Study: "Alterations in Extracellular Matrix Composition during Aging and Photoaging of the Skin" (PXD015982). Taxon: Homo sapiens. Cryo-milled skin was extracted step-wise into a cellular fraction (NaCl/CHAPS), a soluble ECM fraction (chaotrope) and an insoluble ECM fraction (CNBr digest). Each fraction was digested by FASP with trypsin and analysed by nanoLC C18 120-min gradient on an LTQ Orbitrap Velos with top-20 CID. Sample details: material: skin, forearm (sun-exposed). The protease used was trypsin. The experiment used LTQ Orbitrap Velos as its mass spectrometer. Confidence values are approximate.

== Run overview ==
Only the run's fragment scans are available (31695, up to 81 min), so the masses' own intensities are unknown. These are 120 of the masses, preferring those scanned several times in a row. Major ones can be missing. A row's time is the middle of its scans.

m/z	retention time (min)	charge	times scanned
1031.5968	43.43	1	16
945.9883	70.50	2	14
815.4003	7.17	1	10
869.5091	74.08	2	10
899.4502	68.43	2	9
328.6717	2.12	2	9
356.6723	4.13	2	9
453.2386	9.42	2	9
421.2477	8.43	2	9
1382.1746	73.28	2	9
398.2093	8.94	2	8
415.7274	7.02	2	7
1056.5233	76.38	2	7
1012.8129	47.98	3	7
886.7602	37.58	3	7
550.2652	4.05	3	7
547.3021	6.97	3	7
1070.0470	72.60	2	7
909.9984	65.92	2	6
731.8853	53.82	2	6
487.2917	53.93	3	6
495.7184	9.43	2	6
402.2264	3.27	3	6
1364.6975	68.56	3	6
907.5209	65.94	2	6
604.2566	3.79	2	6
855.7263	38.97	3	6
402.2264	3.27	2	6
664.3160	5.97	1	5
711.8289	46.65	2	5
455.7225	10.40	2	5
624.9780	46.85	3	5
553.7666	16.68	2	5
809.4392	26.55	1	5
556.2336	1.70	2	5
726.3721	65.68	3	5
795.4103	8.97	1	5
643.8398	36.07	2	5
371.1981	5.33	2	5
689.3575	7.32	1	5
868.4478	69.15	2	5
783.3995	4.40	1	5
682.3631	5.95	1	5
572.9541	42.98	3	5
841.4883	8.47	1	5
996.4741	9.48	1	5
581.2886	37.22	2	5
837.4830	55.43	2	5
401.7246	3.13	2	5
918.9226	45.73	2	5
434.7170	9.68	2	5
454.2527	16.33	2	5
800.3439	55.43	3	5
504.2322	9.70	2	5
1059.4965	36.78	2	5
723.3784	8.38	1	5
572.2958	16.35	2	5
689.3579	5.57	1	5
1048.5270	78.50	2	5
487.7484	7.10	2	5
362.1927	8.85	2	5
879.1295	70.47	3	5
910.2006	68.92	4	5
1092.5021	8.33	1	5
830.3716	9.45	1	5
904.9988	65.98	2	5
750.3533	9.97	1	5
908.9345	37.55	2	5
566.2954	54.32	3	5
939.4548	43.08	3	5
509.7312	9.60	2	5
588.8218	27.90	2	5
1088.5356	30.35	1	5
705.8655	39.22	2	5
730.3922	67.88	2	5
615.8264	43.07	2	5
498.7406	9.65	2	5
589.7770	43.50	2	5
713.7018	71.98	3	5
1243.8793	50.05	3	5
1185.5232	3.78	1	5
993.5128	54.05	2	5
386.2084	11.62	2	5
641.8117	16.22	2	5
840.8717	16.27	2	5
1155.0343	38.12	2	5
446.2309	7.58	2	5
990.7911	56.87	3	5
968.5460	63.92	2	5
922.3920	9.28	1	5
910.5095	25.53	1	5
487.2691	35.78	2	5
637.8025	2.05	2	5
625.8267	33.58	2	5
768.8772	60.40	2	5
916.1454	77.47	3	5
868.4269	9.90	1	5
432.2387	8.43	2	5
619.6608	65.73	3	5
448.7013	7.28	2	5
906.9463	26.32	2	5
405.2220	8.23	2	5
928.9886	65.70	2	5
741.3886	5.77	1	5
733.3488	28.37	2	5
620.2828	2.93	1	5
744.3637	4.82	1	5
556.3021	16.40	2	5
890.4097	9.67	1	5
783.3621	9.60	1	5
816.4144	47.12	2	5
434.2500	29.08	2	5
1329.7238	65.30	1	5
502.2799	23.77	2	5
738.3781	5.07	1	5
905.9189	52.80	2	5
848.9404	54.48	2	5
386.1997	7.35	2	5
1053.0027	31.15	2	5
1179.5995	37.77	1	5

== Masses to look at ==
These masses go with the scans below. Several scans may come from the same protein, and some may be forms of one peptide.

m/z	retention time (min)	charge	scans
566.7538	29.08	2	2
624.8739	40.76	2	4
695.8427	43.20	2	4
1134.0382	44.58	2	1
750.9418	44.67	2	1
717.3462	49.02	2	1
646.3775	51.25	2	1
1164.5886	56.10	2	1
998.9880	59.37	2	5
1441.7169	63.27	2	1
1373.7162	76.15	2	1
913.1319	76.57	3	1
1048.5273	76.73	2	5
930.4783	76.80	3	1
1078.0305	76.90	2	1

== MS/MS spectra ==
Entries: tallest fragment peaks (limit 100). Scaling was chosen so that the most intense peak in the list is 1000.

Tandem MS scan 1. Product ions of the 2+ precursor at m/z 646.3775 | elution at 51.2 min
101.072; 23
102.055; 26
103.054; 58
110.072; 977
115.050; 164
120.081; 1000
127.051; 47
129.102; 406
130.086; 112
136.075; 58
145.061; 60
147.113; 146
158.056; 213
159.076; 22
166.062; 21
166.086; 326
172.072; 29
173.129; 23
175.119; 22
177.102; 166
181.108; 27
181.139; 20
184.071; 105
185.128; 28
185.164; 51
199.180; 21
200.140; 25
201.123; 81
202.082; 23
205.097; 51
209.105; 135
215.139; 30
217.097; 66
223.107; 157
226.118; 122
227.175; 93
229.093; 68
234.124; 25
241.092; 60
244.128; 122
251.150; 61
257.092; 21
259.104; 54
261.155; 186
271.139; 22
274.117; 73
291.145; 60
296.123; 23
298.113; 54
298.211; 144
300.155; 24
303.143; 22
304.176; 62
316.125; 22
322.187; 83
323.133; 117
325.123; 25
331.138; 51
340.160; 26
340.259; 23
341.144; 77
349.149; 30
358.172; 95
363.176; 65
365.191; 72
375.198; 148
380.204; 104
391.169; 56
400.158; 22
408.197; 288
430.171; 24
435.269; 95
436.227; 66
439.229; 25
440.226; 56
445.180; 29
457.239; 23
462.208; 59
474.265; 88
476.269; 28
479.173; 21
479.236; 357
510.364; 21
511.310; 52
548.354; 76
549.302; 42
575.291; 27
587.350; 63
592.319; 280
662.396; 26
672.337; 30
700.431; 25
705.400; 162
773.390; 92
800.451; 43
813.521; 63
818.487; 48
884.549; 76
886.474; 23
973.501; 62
Peak annotations:
y1 147.113
y2 261.155
y3 375.198
y4 474.265
y5 587.350
y6 700.431
y7 813.521
y8 884.549
y9^2+ 511.310
b1 158.056
b2 271.139
b3 408.197
b4 479.236
b5 592.319
b6 705.400
b7 818.487
y1-H2O 129.102
y1-NH3 130.086
y2-NH3 244.128
y3-NH3 358.172
y4-NH3 457.239
b3-NH3 391.169
b4-NH3 462.208
b5-NH3 575.291
a3 380.204
internal-HA-CO 181.108
internal-AL 185.128
internal-LI-CO 199.180
internal-HA 209.105
internal-LI 227.175
internal-NN 229.093
internal-LH 251.150
internal-ALI 298.211
internal-LHA 322.187
internal-LIL 340.259
internal-LHAL 435.269
immonium H 110.072
Interpretation: [Carbamyl]-NLHALILVNNK
P(correct): 90%
Other possibilities: none close

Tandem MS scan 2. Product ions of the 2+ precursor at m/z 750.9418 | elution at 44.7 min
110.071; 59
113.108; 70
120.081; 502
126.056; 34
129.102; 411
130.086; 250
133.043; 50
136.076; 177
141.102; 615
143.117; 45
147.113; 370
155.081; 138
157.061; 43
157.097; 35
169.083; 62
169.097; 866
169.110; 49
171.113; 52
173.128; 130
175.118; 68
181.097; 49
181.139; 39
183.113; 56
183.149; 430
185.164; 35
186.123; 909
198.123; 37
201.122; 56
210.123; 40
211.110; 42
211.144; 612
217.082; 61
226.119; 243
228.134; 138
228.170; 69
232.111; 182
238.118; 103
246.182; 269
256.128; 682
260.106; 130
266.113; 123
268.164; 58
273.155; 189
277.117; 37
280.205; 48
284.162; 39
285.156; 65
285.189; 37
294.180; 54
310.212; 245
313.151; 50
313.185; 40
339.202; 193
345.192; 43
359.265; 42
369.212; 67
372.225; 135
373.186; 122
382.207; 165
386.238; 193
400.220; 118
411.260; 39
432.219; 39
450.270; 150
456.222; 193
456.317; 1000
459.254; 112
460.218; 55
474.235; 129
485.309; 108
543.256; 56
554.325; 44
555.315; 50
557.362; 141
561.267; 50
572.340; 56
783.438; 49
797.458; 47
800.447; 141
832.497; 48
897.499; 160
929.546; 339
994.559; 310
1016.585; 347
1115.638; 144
Peak annotations:
y1 147.113
y2 246.182
y3 359.265
y4 456.317
y5 557.362
y8 832.497
y9 929.546
y10 1016.585
y11 1115.638
b2 201.122
b3 386.238
b4 485.309
b5 572.340
b8 797.458
y1-H2O 129.102
y1-NH3 130.086
y2-H2O 228.170
b2-H2O 183.113
b3-NH3 369.212
b5-H2O 554.325
b5-NH3 555.315
a2 173.128
internal-PGA 226.119
internal-VSP 284.162
internal-PLV 310.212
internal-SPGA 313.151
internal-SK[Carbamidomethyl]V 372.225
internal-PGAF 373.186
internal-TPLV 411.260
internal-SK[Carbamidomethyl]VS 459.254
internal-PGAFT 474.235
immonium F 120.081
Interpretation: ISK[Carbamidomethyl]VSPGAFTPLVK
P(correct): 75%
Other possibilities: anything else [25%]

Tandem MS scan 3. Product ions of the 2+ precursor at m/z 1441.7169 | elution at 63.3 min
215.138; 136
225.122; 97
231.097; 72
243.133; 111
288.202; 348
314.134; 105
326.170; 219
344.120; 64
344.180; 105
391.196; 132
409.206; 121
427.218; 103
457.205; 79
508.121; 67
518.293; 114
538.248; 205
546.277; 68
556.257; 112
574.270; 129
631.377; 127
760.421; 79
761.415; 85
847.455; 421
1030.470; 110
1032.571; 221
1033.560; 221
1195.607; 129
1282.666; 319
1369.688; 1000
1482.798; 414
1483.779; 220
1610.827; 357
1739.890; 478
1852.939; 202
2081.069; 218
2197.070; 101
Peak annotations:
y2 288.202
y4 518.293
y5 631.377
y6 760.421
y7 847.455
y8 1032.571
y10 1282.666
y11 1369.688
y12 1482.798
y13 1610.827
y14 1739.890
y15 1852.939
y17 2081.069
b2 243.133
b3 344.180
b5 574.270
b9 1030.470
b2-H2O 225.122
b3-H2O 326.170
b4-H2O 427.218
b5-H2O 556.257
a2 215.138
a5 546.277
internal-TE 231.097
internal-DNN 344.120
internal-IDNN 457.205
Interpretation: ELTTEIDNNIEQISSYK[Carbamidomethyl]SEITELR
P(correct): 90%
Other possibilities: none close

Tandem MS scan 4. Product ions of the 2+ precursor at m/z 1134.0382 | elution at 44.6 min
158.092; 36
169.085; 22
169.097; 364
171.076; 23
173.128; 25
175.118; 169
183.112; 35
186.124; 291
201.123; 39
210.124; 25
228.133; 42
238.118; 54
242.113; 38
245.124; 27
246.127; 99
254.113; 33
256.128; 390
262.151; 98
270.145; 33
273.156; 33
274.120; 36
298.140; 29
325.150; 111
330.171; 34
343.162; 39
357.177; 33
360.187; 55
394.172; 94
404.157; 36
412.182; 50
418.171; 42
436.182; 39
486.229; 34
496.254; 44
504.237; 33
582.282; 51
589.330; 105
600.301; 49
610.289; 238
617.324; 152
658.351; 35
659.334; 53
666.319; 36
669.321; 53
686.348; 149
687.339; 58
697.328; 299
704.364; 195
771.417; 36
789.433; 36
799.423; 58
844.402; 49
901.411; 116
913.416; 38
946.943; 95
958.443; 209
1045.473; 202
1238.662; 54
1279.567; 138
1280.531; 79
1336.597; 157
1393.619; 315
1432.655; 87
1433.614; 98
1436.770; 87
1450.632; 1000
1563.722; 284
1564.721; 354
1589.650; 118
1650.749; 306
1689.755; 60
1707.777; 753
Peak annotations:
y1 175.118
y2 262.151
y4 496.254
y6 610.289
y7 697.328
y8 844.402
y9 901.411
y10 958.443
y11 1045.473
y13 1279.567
y14 1336.597
y15 1393.619
y16 1450.632
y17 1563.722
y18 1650.749
y19 1707.777
y20^2+ 946.943
b2 201.123
b6 617.324
b7 704.364
y1-NH3 158.092
y2-NH3 245.124
y16-NH3 1433.614
y19-H2O 1689.755
b2-H2O 183.112
b3-H2O 270.145
b4-H2O 357.177
b6-NH3 600.301
b7-H2O 686.348
b7-NH3 687.339
b8-H2O 799.423
a2 173.128
a6 589.330
internal-LGG 228.133
internal-SK[Carbamidomethyl] 273.156
internal-SSK[Carbamidomethyl] 360.187
y17 isotope 1564.721
Interpretation: ISSSK[Carbamidomethyl]GSLGGGFSSGGFSGGSFSR
P(correct): 90%
Other possibilities: none close

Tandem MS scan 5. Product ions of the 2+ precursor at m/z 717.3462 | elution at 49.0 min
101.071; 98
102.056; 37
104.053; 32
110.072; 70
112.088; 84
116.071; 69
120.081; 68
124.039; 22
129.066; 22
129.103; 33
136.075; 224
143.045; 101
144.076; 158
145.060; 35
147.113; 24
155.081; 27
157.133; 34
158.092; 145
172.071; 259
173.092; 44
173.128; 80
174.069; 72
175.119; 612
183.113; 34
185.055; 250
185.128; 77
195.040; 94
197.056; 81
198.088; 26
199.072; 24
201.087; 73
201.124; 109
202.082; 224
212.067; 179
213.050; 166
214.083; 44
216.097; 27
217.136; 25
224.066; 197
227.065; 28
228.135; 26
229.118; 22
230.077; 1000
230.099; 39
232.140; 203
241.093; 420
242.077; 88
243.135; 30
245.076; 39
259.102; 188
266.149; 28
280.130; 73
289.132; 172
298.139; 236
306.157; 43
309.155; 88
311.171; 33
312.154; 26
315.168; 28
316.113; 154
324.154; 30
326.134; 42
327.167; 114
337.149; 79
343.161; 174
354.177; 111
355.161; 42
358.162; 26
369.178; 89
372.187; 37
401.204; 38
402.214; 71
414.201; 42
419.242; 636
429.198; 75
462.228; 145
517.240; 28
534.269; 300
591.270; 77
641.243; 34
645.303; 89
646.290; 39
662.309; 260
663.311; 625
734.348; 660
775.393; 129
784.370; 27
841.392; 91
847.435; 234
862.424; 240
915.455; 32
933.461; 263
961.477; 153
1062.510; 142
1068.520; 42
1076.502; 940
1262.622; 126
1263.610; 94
Peak annotations:
y1 175.119
y2 232.140
y4 462.228
y5 591.270
y6 662.309
y7 775.393
y8 862.424
y9 933.461
y10 1062.510
y12 1262.622
b1 172.071
b2 259.102
b3 372.187
y1-NH3 158.092
y9-H2O 915.455
b2-H2O 241.093
b2-NH3 242.077
b3-H2O 354.177
b3-NH3 355.161
a1 144.076
internal-SLEA 401.204
immonium Q 101.071
immonium E 102.056
immonium R-NH3 112.088
Interpretation: [Carbamyl]-QSLEASLAETEGR
P(correct): 90%
Other possibilities: none close

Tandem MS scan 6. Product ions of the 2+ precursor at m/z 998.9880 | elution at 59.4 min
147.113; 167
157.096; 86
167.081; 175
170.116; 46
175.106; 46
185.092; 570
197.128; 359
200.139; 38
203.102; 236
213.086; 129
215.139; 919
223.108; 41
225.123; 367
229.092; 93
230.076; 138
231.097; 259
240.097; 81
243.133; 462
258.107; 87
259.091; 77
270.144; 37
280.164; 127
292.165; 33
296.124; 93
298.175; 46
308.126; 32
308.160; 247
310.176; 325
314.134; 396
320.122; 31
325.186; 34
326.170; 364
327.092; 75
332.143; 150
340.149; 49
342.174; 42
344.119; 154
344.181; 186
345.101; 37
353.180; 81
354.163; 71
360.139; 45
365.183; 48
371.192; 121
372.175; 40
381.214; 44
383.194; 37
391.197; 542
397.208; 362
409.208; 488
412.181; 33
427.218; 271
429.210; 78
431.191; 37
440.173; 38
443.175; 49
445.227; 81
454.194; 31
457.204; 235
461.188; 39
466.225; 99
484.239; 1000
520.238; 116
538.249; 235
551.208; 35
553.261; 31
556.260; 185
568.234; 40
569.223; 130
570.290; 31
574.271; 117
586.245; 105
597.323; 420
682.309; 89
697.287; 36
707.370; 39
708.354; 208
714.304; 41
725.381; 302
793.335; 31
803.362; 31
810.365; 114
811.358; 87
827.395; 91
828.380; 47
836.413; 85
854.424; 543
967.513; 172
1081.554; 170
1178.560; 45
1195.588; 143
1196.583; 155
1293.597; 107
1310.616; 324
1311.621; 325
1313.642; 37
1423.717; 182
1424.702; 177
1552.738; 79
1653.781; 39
Relative to scan 3, this peptide measures about 885.46 Da lighter. Recurring here: scan 3's b2, b3 and b5. Moved by the same mass: scan 3's y8 to 147.113 (y1 here), y10 to 397.208 (y3 here), y11 to 484.239 (y4 here), y13 to 725.381 (y6 here), y14 to 854.424 (y7 here).
Peak annotations:
y1 147.113
y2 310.176
y3 397.208
y4 484.239
y5 597.323
y6 725.381
y7 854.424
y8 967.513
y9 1081.554
y10 1195.588
y11 1310.616
y12 1423.717
y13 1552.738
y14 1653.781
y14^2+ 827.395
b2 243.133
b3 344.181
b4 445.227
b5 574.271
y2-H2O 292.165
y4-H2O 466.225
y6-H2O 707.370
y6-NH3 708.354
y7-H2O 836.413
y10-NH3 1178.560
y11-NH3 1293.597
b2-H2O 225.123
b3-H2O 326.170
b4-H2O 427.218
b5-H2O 556.260
a2 215.139
internal-TT-CO 175.106
internal-TT-H2O 185.092
internal-TT 203.102
internal-TE-H2O 213.086
internal-NN 229.092
internal-DN 230.076
internal-TE 231.097
internal-EQ-H2O 240.097
internal-EQ 258.107
internal-TTE-H2O 314.134
internal-TTE 332.143
internal-NNI 342.174
internal-DNN 344.119
internal-IEQ-H2O 353.180
internal-IEQ 371.192
internal-IDNN 457.204
y10 isotope 1196.583
y11 isotope 1311.621
Interpretation: ELTTEIDNNIEQISSYK
P(correct): 99%
Other possibilities: none close

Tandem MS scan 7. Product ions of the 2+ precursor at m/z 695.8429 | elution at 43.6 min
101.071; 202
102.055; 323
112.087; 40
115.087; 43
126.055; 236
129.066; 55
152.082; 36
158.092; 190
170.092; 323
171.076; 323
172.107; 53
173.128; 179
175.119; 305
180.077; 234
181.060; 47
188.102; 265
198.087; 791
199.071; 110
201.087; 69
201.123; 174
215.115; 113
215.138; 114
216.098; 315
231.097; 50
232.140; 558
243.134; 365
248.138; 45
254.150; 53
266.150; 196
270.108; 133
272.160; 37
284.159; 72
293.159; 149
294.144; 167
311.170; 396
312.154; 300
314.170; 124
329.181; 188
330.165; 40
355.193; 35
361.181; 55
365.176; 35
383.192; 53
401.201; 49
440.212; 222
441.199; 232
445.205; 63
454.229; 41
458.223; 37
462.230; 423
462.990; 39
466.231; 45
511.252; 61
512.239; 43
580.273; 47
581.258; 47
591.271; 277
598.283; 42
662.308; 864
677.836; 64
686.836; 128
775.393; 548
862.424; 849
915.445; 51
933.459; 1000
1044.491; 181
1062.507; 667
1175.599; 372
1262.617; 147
Relative to scan 5, this peptide measures about 43.01 Da lighter. The peaks in common include that scan's y4, y5, y6, y7, y8, y9, y10 and y12. Moved by the same mass: that scan's b2 to 216.098, b3 to 329.181.
Peak annotations:
y1 175.119
y2 232.140
y3 361.181
y4 462.230
y5 591.271
y6 662.308
y7 775.393
y8 862.424
y9 933.459
y10 1062.507
y12 1262.617
b2 216.098
b3 329.181
b4 458.223
y1-NH3 158.092
y2-NH3 215.115
y4-NH3 445.205
y9-H2O 915.445
y10-H2O 1044.491
b2-H2O 198.087
b2-NH3 199.071
b3-H2O 311.170
b3-NH3 312.154
b4-H2O 440.212
b4-NH3 441.199
b5-H2O 511.252
b6-H2O 598.283
a1 101.071
a2 188.102
p-H2O^2+ 686.836
internal-SL-CO 173.128
internal-EA 201.087
internal-SL 201.123
internal-LE-CO 215.138
internal-ET 231.097
internal-LE 243.134
internal-ASL-H2O 254.150
internal-ASL 272.160
internal-LEA 314.170
internal-SLE 330.165
internal-SLEA 401.201
immonium E 102.055
immonium R-NH3 112.087
Interpretation: QSLEASLAETEGR
P(correct): 99%
Other possibilities: none close

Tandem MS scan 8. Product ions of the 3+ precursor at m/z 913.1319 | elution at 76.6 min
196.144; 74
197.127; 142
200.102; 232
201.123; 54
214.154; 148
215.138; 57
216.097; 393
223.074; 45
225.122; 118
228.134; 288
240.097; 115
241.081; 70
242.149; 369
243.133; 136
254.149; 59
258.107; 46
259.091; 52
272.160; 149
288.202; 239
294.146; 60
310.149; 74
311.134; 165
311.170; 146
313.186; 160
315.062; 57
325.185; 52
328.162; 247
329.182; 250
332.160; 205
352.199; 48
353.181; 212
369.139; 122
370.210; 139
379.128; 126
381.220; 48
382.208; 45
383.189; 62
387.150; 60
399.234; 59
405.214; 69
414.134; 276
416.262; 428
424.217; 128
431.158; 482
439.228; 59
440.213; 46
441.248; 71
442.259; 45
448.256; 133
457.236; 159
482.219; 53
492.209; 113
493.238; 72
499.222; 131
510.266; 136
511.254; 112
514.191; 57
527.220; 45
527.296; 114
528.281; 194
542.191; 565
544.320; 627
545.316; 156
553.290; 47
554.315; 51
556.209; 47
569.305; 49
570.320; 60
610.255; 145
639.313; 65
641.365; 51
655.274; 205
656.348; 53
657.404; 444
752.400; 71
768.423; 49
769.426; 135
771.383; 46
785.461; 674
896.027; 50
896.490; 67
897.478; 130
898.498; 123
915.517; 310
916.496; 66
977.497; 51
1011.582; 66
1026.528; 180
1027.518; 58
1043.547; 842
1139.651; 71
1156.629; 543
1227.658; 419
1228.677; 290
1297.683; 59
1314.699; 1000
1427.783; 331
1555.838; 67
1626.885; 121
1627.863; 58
Peak annotations:
y2 288.202
y3 416.262
y4 544.320
y5 657.404
y6 785.461
y8 1043.547
y9 1156.629
y10 1227.658
y11 1314.699
y12 1427.783
y13 1555.838
y14 1626.885
b2 315.062
b3 414.134
b4 542.191
b5 655.274
y3-NH3 399.234
y4-NH3 527.296
y7-H2O 896.490
y7-NH3 897.478
y8-NH3 1026.528
y11-NH3 1297.683
y13-H2O^2+ 769.426
internal-QA 200.102
internal-LS 201.123
internal-QL-CO 214.154
internal-LE-CO 215.138
internal-SQ 216.097
internal-LE-H2O 225.122
internal-VQ 228.134
internal-EQ-H2O 240.097
internal-EE-H2O 241.081
internal-QL 242.149
internal-LE 243.133
internal-ISA-H2O 254.149
internal-EQ 258.107
internal-EE 259.091
internal-ISA 272.160
internal-QLS-H2O 311.170
internal-IQA 313.186
internal-QAQ 328.162
internal-QLS 329.182
internal-EEQ-H2O 369.139
internal-QIQ 370.210
internal-C[Trioxidation]VQ 379.128
internal-EEQ 387.150
internal-QIQA 441.248
internal-QLSQ 457.236
internal-C[Trioxidation]VQL 492.209
Interpretation: YC[Trioxidation]VQLSQIQAQISALEEQLQQIR
P(correct): 90%
Other possibilities: none close

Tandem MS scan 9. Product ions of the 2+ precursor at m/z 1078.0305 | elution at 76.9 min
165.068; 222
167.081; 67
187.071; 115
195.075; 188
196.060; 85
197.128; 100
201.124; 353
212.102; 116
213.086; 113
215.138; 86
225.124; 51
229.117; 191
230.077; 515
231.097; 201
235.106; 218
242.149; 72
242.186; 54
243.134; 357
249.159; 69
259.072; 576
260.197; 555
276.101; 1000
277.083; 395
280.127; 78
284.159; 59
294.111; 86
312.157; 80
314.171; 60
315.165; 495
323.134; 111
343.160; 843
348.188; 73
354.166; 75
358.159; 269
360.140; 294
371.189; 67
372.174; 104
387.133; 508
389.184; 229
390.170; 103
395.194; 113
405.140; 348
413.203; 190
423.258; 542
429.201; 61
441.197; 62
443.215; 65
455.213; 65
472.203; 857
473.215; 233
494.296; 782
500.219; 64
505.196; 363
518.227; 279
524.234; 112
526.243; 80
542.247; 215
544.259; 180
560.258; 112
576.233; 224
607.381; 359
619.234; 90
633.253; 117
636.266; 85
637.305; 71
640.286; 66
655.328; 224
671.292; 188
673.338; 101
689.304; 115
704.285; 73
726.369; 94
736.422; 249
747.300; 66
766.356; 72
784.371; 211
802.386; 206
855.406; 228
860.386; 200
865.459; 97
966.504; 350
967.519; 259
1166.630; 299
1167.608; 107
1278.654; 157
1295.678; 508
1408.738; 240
Peak annotations:
y2 260.197
y3 423.258
y4 494.296
y5 607.381
y6 736.422
y7 865.459
y8 966.504
y10 1166.630
y11 1295.678
y12 1408.738
b2 230.077
b3 343.160
b4 472.203
b5 619.234
b6 747.300
b7 860.386
y2-H2O 242.186
y11-NH3 1278.654
a3 315.165
internal-ELA 314.171
internal-LAY 348.188
internal-EEL-H2O 354.166
internal-DLE 358.159
internal-TEE 360.140
internal-QIE 371.189
internal-EEL 372.174
internal-EM[Oxidation]Q-H2O 387.133
internal-M[Oxidation]QI 389.184
internal-LEM[Oxidation] 390.170
internal-EM[Oxidation]Q 405.140
internal-EELA 443.215
internal-DLEM[Oxidation] 505.196
internal-LEM[Oxidation]Q 518.227
Interpretation: [Carbamyl]-ADLEM[Oxidation]QIESLTEELAYLK
P(correct): 90%
Other possibilities: none close

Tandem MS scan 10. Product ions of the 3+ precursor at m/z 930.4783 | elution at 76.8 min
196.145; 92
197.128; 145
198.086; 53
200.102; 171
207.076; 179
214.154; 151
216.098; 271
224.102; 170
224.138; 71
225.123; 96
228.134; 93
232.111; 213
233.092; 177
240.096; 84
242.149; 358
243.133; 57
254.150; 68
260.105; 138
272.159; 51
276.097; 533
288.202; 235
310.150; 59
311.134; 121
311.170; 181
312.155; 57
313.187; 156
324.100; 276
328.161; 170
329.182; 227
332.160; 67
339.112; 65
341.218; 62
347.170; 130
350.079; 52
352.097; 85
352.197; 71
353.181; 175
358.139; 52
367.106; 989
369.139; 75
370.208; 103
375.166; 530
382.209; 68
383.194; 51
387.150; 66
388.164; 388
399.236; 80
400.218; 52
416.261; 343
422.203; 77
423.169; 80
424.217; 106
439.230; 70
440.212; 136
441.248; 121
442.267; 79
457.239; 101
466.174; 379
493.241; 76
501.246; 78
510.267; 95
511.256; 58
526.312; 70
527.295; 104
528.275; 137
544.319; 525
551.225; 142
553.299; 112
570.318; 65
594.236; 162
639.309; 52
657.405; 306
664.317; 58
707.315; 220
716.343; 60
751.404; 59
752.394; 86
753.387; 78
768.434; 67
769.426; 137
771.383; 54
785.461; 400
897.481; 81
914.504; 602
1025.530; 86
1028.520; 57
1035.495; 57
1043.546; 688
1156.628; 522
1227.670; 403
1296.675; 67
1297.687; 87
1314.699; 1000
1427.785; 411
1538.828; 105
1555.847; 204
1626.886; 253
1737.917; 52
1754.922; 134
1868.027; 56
Relative to scan 8, the neutral mass is about 52.04 Da heavier. Recurring here: scan 8's y6, y8, y9, y10, y11, y12, y13 and y14. Shifted by that mass: scan 8's b2 to 367.106, b3 to 466.174, b4 to 594.236, b5 to 707.315.
Peak annotations:
y2 288.202
y3 416.261
y4 544.319
y5 657.405
y6 785.461
y7 914.504
y8 1043.546
y9 1156.628
y10 1227.670
y11 1314.699
y12 1427.785
y13 1555.847
y14 1626.886
y15 1754.922
y16 1868.027
b1 207.076
b2 367.106
b3 466.174
b4 594.236
b5 707.315
b8 1035.495
y3-NH3 399.236
y4-H2O 526.312
y4-NH3 527.295
y6-NH3 768.434
y7-NH3 897.481
y8-H2O 1025.530
y11-H2O 1296.675
y13-NH3 1538.828
y13-H2O^2+ 769.426
y15-NH3 1737.917
a2 339.112
internal-SQ-H2O 198.086
internal-QA 200.102
internal-QL-CO 214.154
internal-SQ 216.098
internal-LE-H2O 225.123
internal-VQ 228.134
internal-C[Carbamidomethyl]V-CO 232.111
internal-QL 242.149
internal-LE 243.133
internal-ISA-H2O 254.150
internal-C[Carbamidomethyl]V 260.105
internal-ISA 272.159
internal-QLS-H2O 311.170
internal-IQA 313.187
internal-QAQ 328.161
internal-QLS 329.182
internal-VQL 341.218
internal-EEQ-H2O 369.139
internal-QIQ 370.208
internal-EEQ 387.150
internal-C[Carbamidomethyl]VQ 388.164
internal-AQIS 400.218
internal-QIQA 441.248
internal-LSQI 442.267
internal-QLSQ 457.239
internal-C[Carbamidomethyl]VQL 501.246
y11-H2O isotope 1297.687
Interpretation: [Carbamyl]-YC[Carbamidomethyl]VQLSQIQAQISALEEQLQQIR
P(correct): 90%
Other possibilities: none close

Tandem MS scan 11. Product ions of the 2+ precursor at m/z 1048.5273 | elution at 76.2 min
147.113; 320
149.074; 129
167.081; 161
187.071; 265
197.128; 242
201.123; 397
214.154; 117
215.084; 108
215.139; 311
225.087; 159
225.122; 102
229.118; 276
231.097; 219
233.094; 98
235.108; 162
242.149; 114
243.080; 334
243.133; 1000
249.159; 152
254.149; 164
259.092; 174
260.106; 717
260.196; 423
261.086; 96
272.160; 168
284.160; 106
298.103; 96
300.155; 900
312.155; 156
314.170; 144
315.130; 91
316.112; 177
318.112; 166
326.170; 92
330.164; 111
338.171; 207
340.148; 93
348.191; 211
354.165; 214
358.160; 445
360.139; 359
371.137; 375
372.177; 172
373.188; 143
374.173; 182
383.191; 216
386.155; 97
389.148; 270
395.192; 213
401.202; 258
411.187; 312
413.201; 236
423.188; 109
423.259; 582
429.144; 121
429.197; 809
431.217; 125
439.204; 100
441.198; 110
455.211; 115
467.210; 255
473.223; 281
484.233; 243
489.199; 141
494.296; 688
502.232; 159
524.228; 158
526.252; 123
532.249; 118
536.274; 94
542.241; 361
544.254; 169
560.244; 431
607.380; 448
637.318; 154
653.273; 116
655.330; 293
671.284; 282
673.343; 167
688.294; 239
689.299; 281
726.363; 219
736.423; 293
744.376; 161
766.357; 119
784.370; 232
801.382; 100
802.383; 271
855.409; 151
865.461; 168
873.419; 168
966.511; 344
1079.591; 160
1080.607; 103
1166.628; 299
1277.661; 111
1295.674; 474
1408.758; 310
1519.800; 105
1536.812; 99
Relative to scan 9, this peptide measures about 59.01 Da lighter. The peaks in common include that scan's y4, y5, y6, y7, y8, y10, y11 and y12. Shifted by that mass: scan 9's b6 to 688.294, b7 to 801.382.
Peak annotations:
y1 147.113
y2 260.196
y3 423.259
y4 494.296
y5 607.380
y6 736.423
y7 865.461
y8 966.511
y9 1079.591
y10 1166.628
y11 1295.674
y12 1408.758
y13 1536.812
b2 187.071
b3 300.155
b4 429.197
b6 688.294
b7 801.382
y11-H2O 1277.661
b4-H2O 411.187
a3 272.160
a4 401.202
internal-IES-H2O 312.155
internal-ELA 314.170
internal-IES 330.164
internal-DLE-H2O 340.148
internal-LAY 348.191
internal-EEL-H2O 354.165
internal-DLE 358.160
internal-TEE 360.139
internal-EMQ-H2O 371.137
internal-EEL 372.177
internal-MQI 373.188
internal-LEM 374.173
internal-EMQ 389.148
internal-LTEE 473.223
internal-DLEM 489.199
internal-LEMQ 502.232
Interpretation: ADLEMQIESLTEELAYLK
P(correct): 99%
Other possibilities: none close

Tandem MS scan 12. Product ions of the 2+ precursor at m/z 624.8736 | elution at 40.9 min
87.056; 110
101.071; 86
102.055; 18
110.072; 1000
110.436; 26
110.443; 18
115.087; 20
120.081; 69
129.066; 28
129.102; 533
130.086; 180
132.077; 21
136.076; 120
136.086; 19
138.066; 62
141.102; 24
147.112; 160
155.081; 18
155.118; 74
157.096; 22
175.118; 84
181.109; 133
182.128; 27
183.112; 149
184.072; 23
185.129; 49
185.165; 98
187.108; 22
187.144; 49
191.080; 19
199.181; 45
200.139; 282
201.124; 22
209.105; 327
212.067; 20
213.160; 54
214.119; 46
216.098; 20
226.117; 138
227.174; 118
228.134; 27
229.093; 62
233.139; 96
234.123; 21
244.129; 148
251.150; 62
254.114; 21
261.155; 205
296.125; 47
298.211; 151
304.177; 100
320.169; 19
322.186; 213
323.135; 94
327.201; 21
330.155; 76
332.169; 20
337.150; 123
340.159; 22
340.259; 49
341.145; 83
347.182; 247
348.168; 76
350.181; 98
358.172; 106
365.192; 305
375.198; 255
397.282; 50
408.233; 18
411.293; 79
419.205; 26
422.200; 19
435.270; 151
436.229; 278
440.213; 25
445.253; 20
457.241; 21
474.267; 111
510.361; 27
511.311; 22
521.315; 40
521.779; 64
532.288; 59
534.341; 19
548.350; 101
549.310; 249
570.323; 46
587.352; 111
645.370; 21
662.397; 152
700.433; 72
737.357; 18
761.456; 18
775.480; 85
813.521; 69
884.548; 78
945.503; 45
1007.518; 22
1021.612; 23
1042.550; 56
Against scan 1, the neutral mass is about 43.01 Da lighter. The peaks in common include scan 1's y2, y3, y4, y5, y6, y7, y8 and y9^2+. Moved by the same mass: scan 1's b2 to 228.134, b3 to 365.192, b4 to 436.229, b5 to 549.310, b6 to 662.397.
Peak annotations:
y1 147.112
y2 261.155
y3 375.198
y4 474.267
y5 587.352
y6 700.433
y7 813.521
y8 884.548
y9 1021.612
y9^2+ 511.311
b2 228.134
b3 365.192
b4 436.229
b5 549.310
b6 662.397
b7 775.480
y1-H2O 129.102
y1-NH3 130.086
y2-NH3 244.129
y3-NH3 358.172
y4-NH3 457.241
y5-NH3 570.323
b3-H2O 347.182
b3-NH3 348.168
b4-NH3 419.205
b5-NH3 532.288
b6-NH3 645.370
a1 87.056
a2 200.139
a4 408.233
a5 521.315
internal-HA-CO 181.109
internal-AL 185.129
internal-LV-CO 185.165
internal-LI-CO 199.181
internal-HA 209.105
internal-LV 213.160
internal-VN 214.119
internal-LI 227.174
internal-NN 229.093
internal-LH 251.150
internal-ALI 298.211
internal-LHA 322.186
internal-LVN 327.201
internal-LIL 340.259
internal-ALIL 411.293
internal-LHAL 435.270
immonium H 110.072
Interpretation: NLHALILVNNK
P(correct): 99%
Other possibilities: none close

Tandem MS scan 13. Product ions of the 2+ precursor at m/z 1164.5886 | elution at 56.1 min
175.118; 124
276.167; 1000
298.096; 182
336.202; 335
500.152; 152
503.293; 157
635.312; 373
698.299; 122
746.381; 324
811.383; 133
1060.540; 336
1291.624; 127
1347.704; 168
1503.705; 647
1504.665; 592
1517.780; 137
Peak annotations:
y1 175.118
y2 276.167
y5 635.312
y9 1060.540
y12 1347.704
y14 1517.780
b3 336.202
b6 698.299
b7 811.383
internal-HC[Carbamidomethyl] 298.096
internal-HC[Carbamidomethyl]SD 500.152
Interpretation: VVHC[Carbamidomethyl]SDLGLTSVPTNIPFDTR
P(correct): 90%
Other possibilities: none close

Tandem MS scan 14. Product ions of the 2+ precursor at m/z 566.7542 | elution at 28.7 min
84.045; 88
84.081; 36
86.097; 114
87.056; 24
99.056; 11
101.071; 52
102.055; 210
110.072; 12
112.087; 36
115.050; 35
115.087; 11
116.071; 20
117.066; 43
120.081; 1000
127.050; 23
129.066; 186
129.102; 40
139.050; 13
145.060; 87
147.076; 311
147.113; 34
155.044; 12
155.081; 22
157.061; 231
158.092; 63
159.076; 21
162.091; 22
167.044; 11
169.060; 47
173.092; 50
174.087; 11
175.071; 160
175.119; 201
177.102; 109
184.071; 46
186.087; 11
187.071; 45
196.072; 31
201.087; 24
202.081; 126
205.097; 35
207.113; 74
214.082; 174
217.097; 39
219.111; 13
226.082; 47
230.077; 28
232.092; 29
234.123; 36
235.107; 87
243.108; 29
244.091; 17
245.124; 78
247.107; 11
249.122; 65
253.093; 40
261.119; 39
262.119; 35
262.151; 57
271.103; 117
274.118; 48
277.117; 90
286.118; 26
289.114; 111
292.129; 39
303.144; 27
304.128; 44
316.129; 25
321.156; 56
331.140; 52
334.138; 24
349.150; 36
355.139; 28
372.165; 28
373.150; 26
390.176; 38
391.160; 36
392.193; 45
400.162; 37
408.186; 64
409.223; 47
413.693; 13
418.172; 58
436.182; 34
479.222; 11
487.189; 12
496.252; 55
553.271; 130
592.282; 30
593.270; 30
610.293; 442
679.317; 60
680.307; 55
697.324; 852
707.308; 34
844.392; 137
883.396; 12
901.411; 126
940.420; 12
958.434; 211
Against scan 4, the neutral mass is about 1134.57 Da lighter. The peaks in common include that scan's y1, y2, y4, y6, y7, y8, y9 and y10.
Peak annotations:
y1 175.119
y2 262.151
y3 409.223
y4 496.252
y5 553.271
y6 610.293
y7 697.324
y8 844.392
y9 901.411
y10 958.434
b2 175.071
b3 232.092
b4 289.114
b5 436.182
y1-NH3 158.092
y2-NH3 245.124
y3-NH3 392.193
y4-NH3 479.222
y6-H2O 592.282
y6-NH3 593.270
y7-H2O 679.317
y8-H2O^2+ 413.693
y9-H2O 883.396
y10-H2O 940.420
b2-H2O 157.061
b3-H2O 214.082
b4-H2O 271.103
b5-H2O 418.172
a2 147.076
a4 261.119
a5 408.186
internal-GG-CO 87.056
internal-GG 115.050
internal-SG-CO 117.066
internal-SG-H2O 127.050
internal-SG 145.060
internal-GF-CO 177.102
internal-SGG-H2O 184.071
internal-SGG 202.081
internal-GF 205.097
internal-FS-CO 207.113
internal-FS-H2O 217.097
internal-FS 235.107
internal-GGF 262.119
internal-GFS-H2O 274.118
internal-GFS 292.129
internal-SGGF 349.150
immonium R-NH3 112.087
immonium F 120.081
Interpretation: SSGGFSGGSFSR
P(correct): 99%
Other possibilities: none close

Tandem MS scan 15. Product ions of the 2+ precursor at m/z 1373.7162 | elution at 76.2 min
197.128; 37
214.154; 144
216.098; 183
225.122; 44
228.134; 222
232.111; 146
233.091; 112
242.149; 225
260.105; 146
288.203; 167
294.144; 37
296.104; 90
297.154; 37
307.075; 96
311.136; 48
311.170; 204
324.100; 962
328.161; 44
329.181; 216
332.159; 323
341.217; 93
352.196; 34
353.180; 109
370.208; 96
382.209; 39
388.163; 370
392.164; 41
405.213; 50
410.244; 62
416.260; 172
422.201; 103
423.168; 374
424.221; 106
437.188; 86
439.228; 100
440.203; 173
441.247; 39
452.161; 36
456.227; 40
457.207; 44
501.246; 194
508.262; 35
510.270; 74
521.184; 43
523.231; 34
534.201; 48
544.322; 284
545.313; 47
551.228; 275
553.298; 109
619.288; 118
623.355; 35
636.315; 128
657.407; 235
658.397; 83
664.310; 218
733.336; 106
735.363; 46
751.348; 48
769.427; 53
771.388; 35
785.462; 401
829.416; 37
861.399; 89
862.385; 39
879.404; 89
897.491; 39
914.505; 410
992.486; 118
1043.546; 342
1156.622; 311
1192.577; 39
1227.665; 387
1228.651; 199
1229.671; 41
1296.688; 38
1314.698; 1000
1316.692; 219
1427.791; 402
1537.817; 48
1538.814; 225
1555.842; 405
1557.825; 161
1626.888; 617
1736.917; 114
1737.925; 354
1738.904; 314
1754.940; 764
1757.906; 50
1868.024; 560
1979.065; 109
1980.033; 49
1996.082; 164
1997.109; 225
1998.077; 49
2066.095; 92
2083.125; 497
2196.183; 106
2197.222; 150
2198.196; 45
Against scan 8, this peptide measures about 9.04 Da heavier. Shared peaks include that scan's y6, y8, y9, y10, y11, y12, y13 and y14. Moved by the same mass: scan 8's b2 to 324.100, b3 to 423.168, b4 to 551.228, b5 to 664.310.
Peak annotations:
y2 288.203
y3 416.260
y4 544.322
y5 657.407
y6 785.462
y7 914.505
y8 1043.546
y9 1156.622
y10 1227.665
y11 1314.698
y12 1427.791
y13 1555.842
y14 1626.888
y15 1754.940
y16 1868.024
y17 1996.082
y18 2083.125
y19 2196.183
b2 324.100
b3 423.168
b4 551.228
b5 664.310
b6 751.348
b7 879.404
b8 992.486
y7-NH3 897.491
y11-H2O 1296.688
y13-H2O 1537.817
y13-NH3 1538.814
y13-H2O^2+ 769.427
y15-H2O 1736.917
y15-NH3 1737.925
y17-NH3 1979.065
y18-NH3 2066.095
b4-NH3 534.201
b6-H2O 733.336
b7-H2O 861.399
b7-NH3 862.385
a2 296.104
a4 523.231
a5 636.315
internal-QL-CO 214.154
internal-SQ 216.098
internal-VQ 228.134
internal-C[Carbamidomethyl]V-CO 232.111
internal-QL 242.149
internal-C[Carbamidomethyl]V 260.105
internal-QLS-H2O 311.170
internal-QAQ 328.161
internal-QLS 329.181
internal-VQL 341.217
internal-QIQ 370.208
internal-C[Carbamidomethyl]VQ 388.163
internal-QIQA 441.247
internal-C[Carbamidomethyl]VQL 501.246
Interpretation: YC[Carbamidomethyl]VQLSQIQAQISALEEQLQQIR
P(correct): 99%
Other possibilities: none close

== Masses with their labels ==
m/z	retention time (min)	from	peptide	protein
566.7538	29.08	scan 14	SSGGFSGGSFSR	KRT10 (or a close relative)
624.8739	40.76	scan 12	NLHALILVNNK	DCN
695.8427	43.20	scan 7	QSLEASLAETEGR	KRT10 (or a close relative)
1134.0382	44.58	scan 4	ISSSK[Carbamidomethyl]GSLGGGFSSGGFSGGSFSR	KRT10 (or a close relative)
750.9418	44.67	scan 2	ISK[Carbamidomethyl]VSPGAFTPLVK (uncertain)	DCN, if the peptide is right
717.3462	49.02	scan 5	[Carbamyl]-QSLEASLAETEGR	KRT10 (or a close relative)
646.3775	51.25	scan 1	[Carbamyl]-NLHALILVNNK	DCN
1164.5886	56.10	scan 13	VVHC[Carbamidomethyl]SDLGLTSVPTNIPFDTR	ASPN
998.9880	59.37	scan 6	ELTTEIDNNIEQISSYK	KRT10 (or a close relative)
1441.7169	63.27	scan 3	ELTTEIDNNIEQISSYK[Carbamidomethyl]SEITELR	KRT10 (or a close relative)
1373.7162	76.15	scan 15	YC[Carbamidomethyl]VQLSQIQAQISALEEQLQQIR	KRT10 (or a close relative)
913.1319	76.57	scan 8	YC[Trioxidation]VQLSQIQAQISALEEQLQQIR	KRT10 (or a close relative)
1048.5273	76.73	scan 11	ADLEMQIESLTEELAYLK	KRT10 (or a close relative)
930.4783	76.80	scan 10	[Carbamyl]-YC[Carbamidomethyl]VQLSQIQAQISALEEQLQQIR	KRT10 (or a close relative)
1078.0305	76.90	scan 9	[Carbamyl]-ADLEM[Oxidation]QIESLTEELAYLK	KRT10 (or a close relative)

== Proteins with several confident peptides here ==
- Scans 3, 4, 5, 6, 7, 8, 9, 10, 11, 14 and 15: 7 peptides of Keratin, type I cytoskeletal 10 (KRT10, P13645). These scans cover residues 36-59, 267-284, 346-369 and 387-422 of its 584 residues.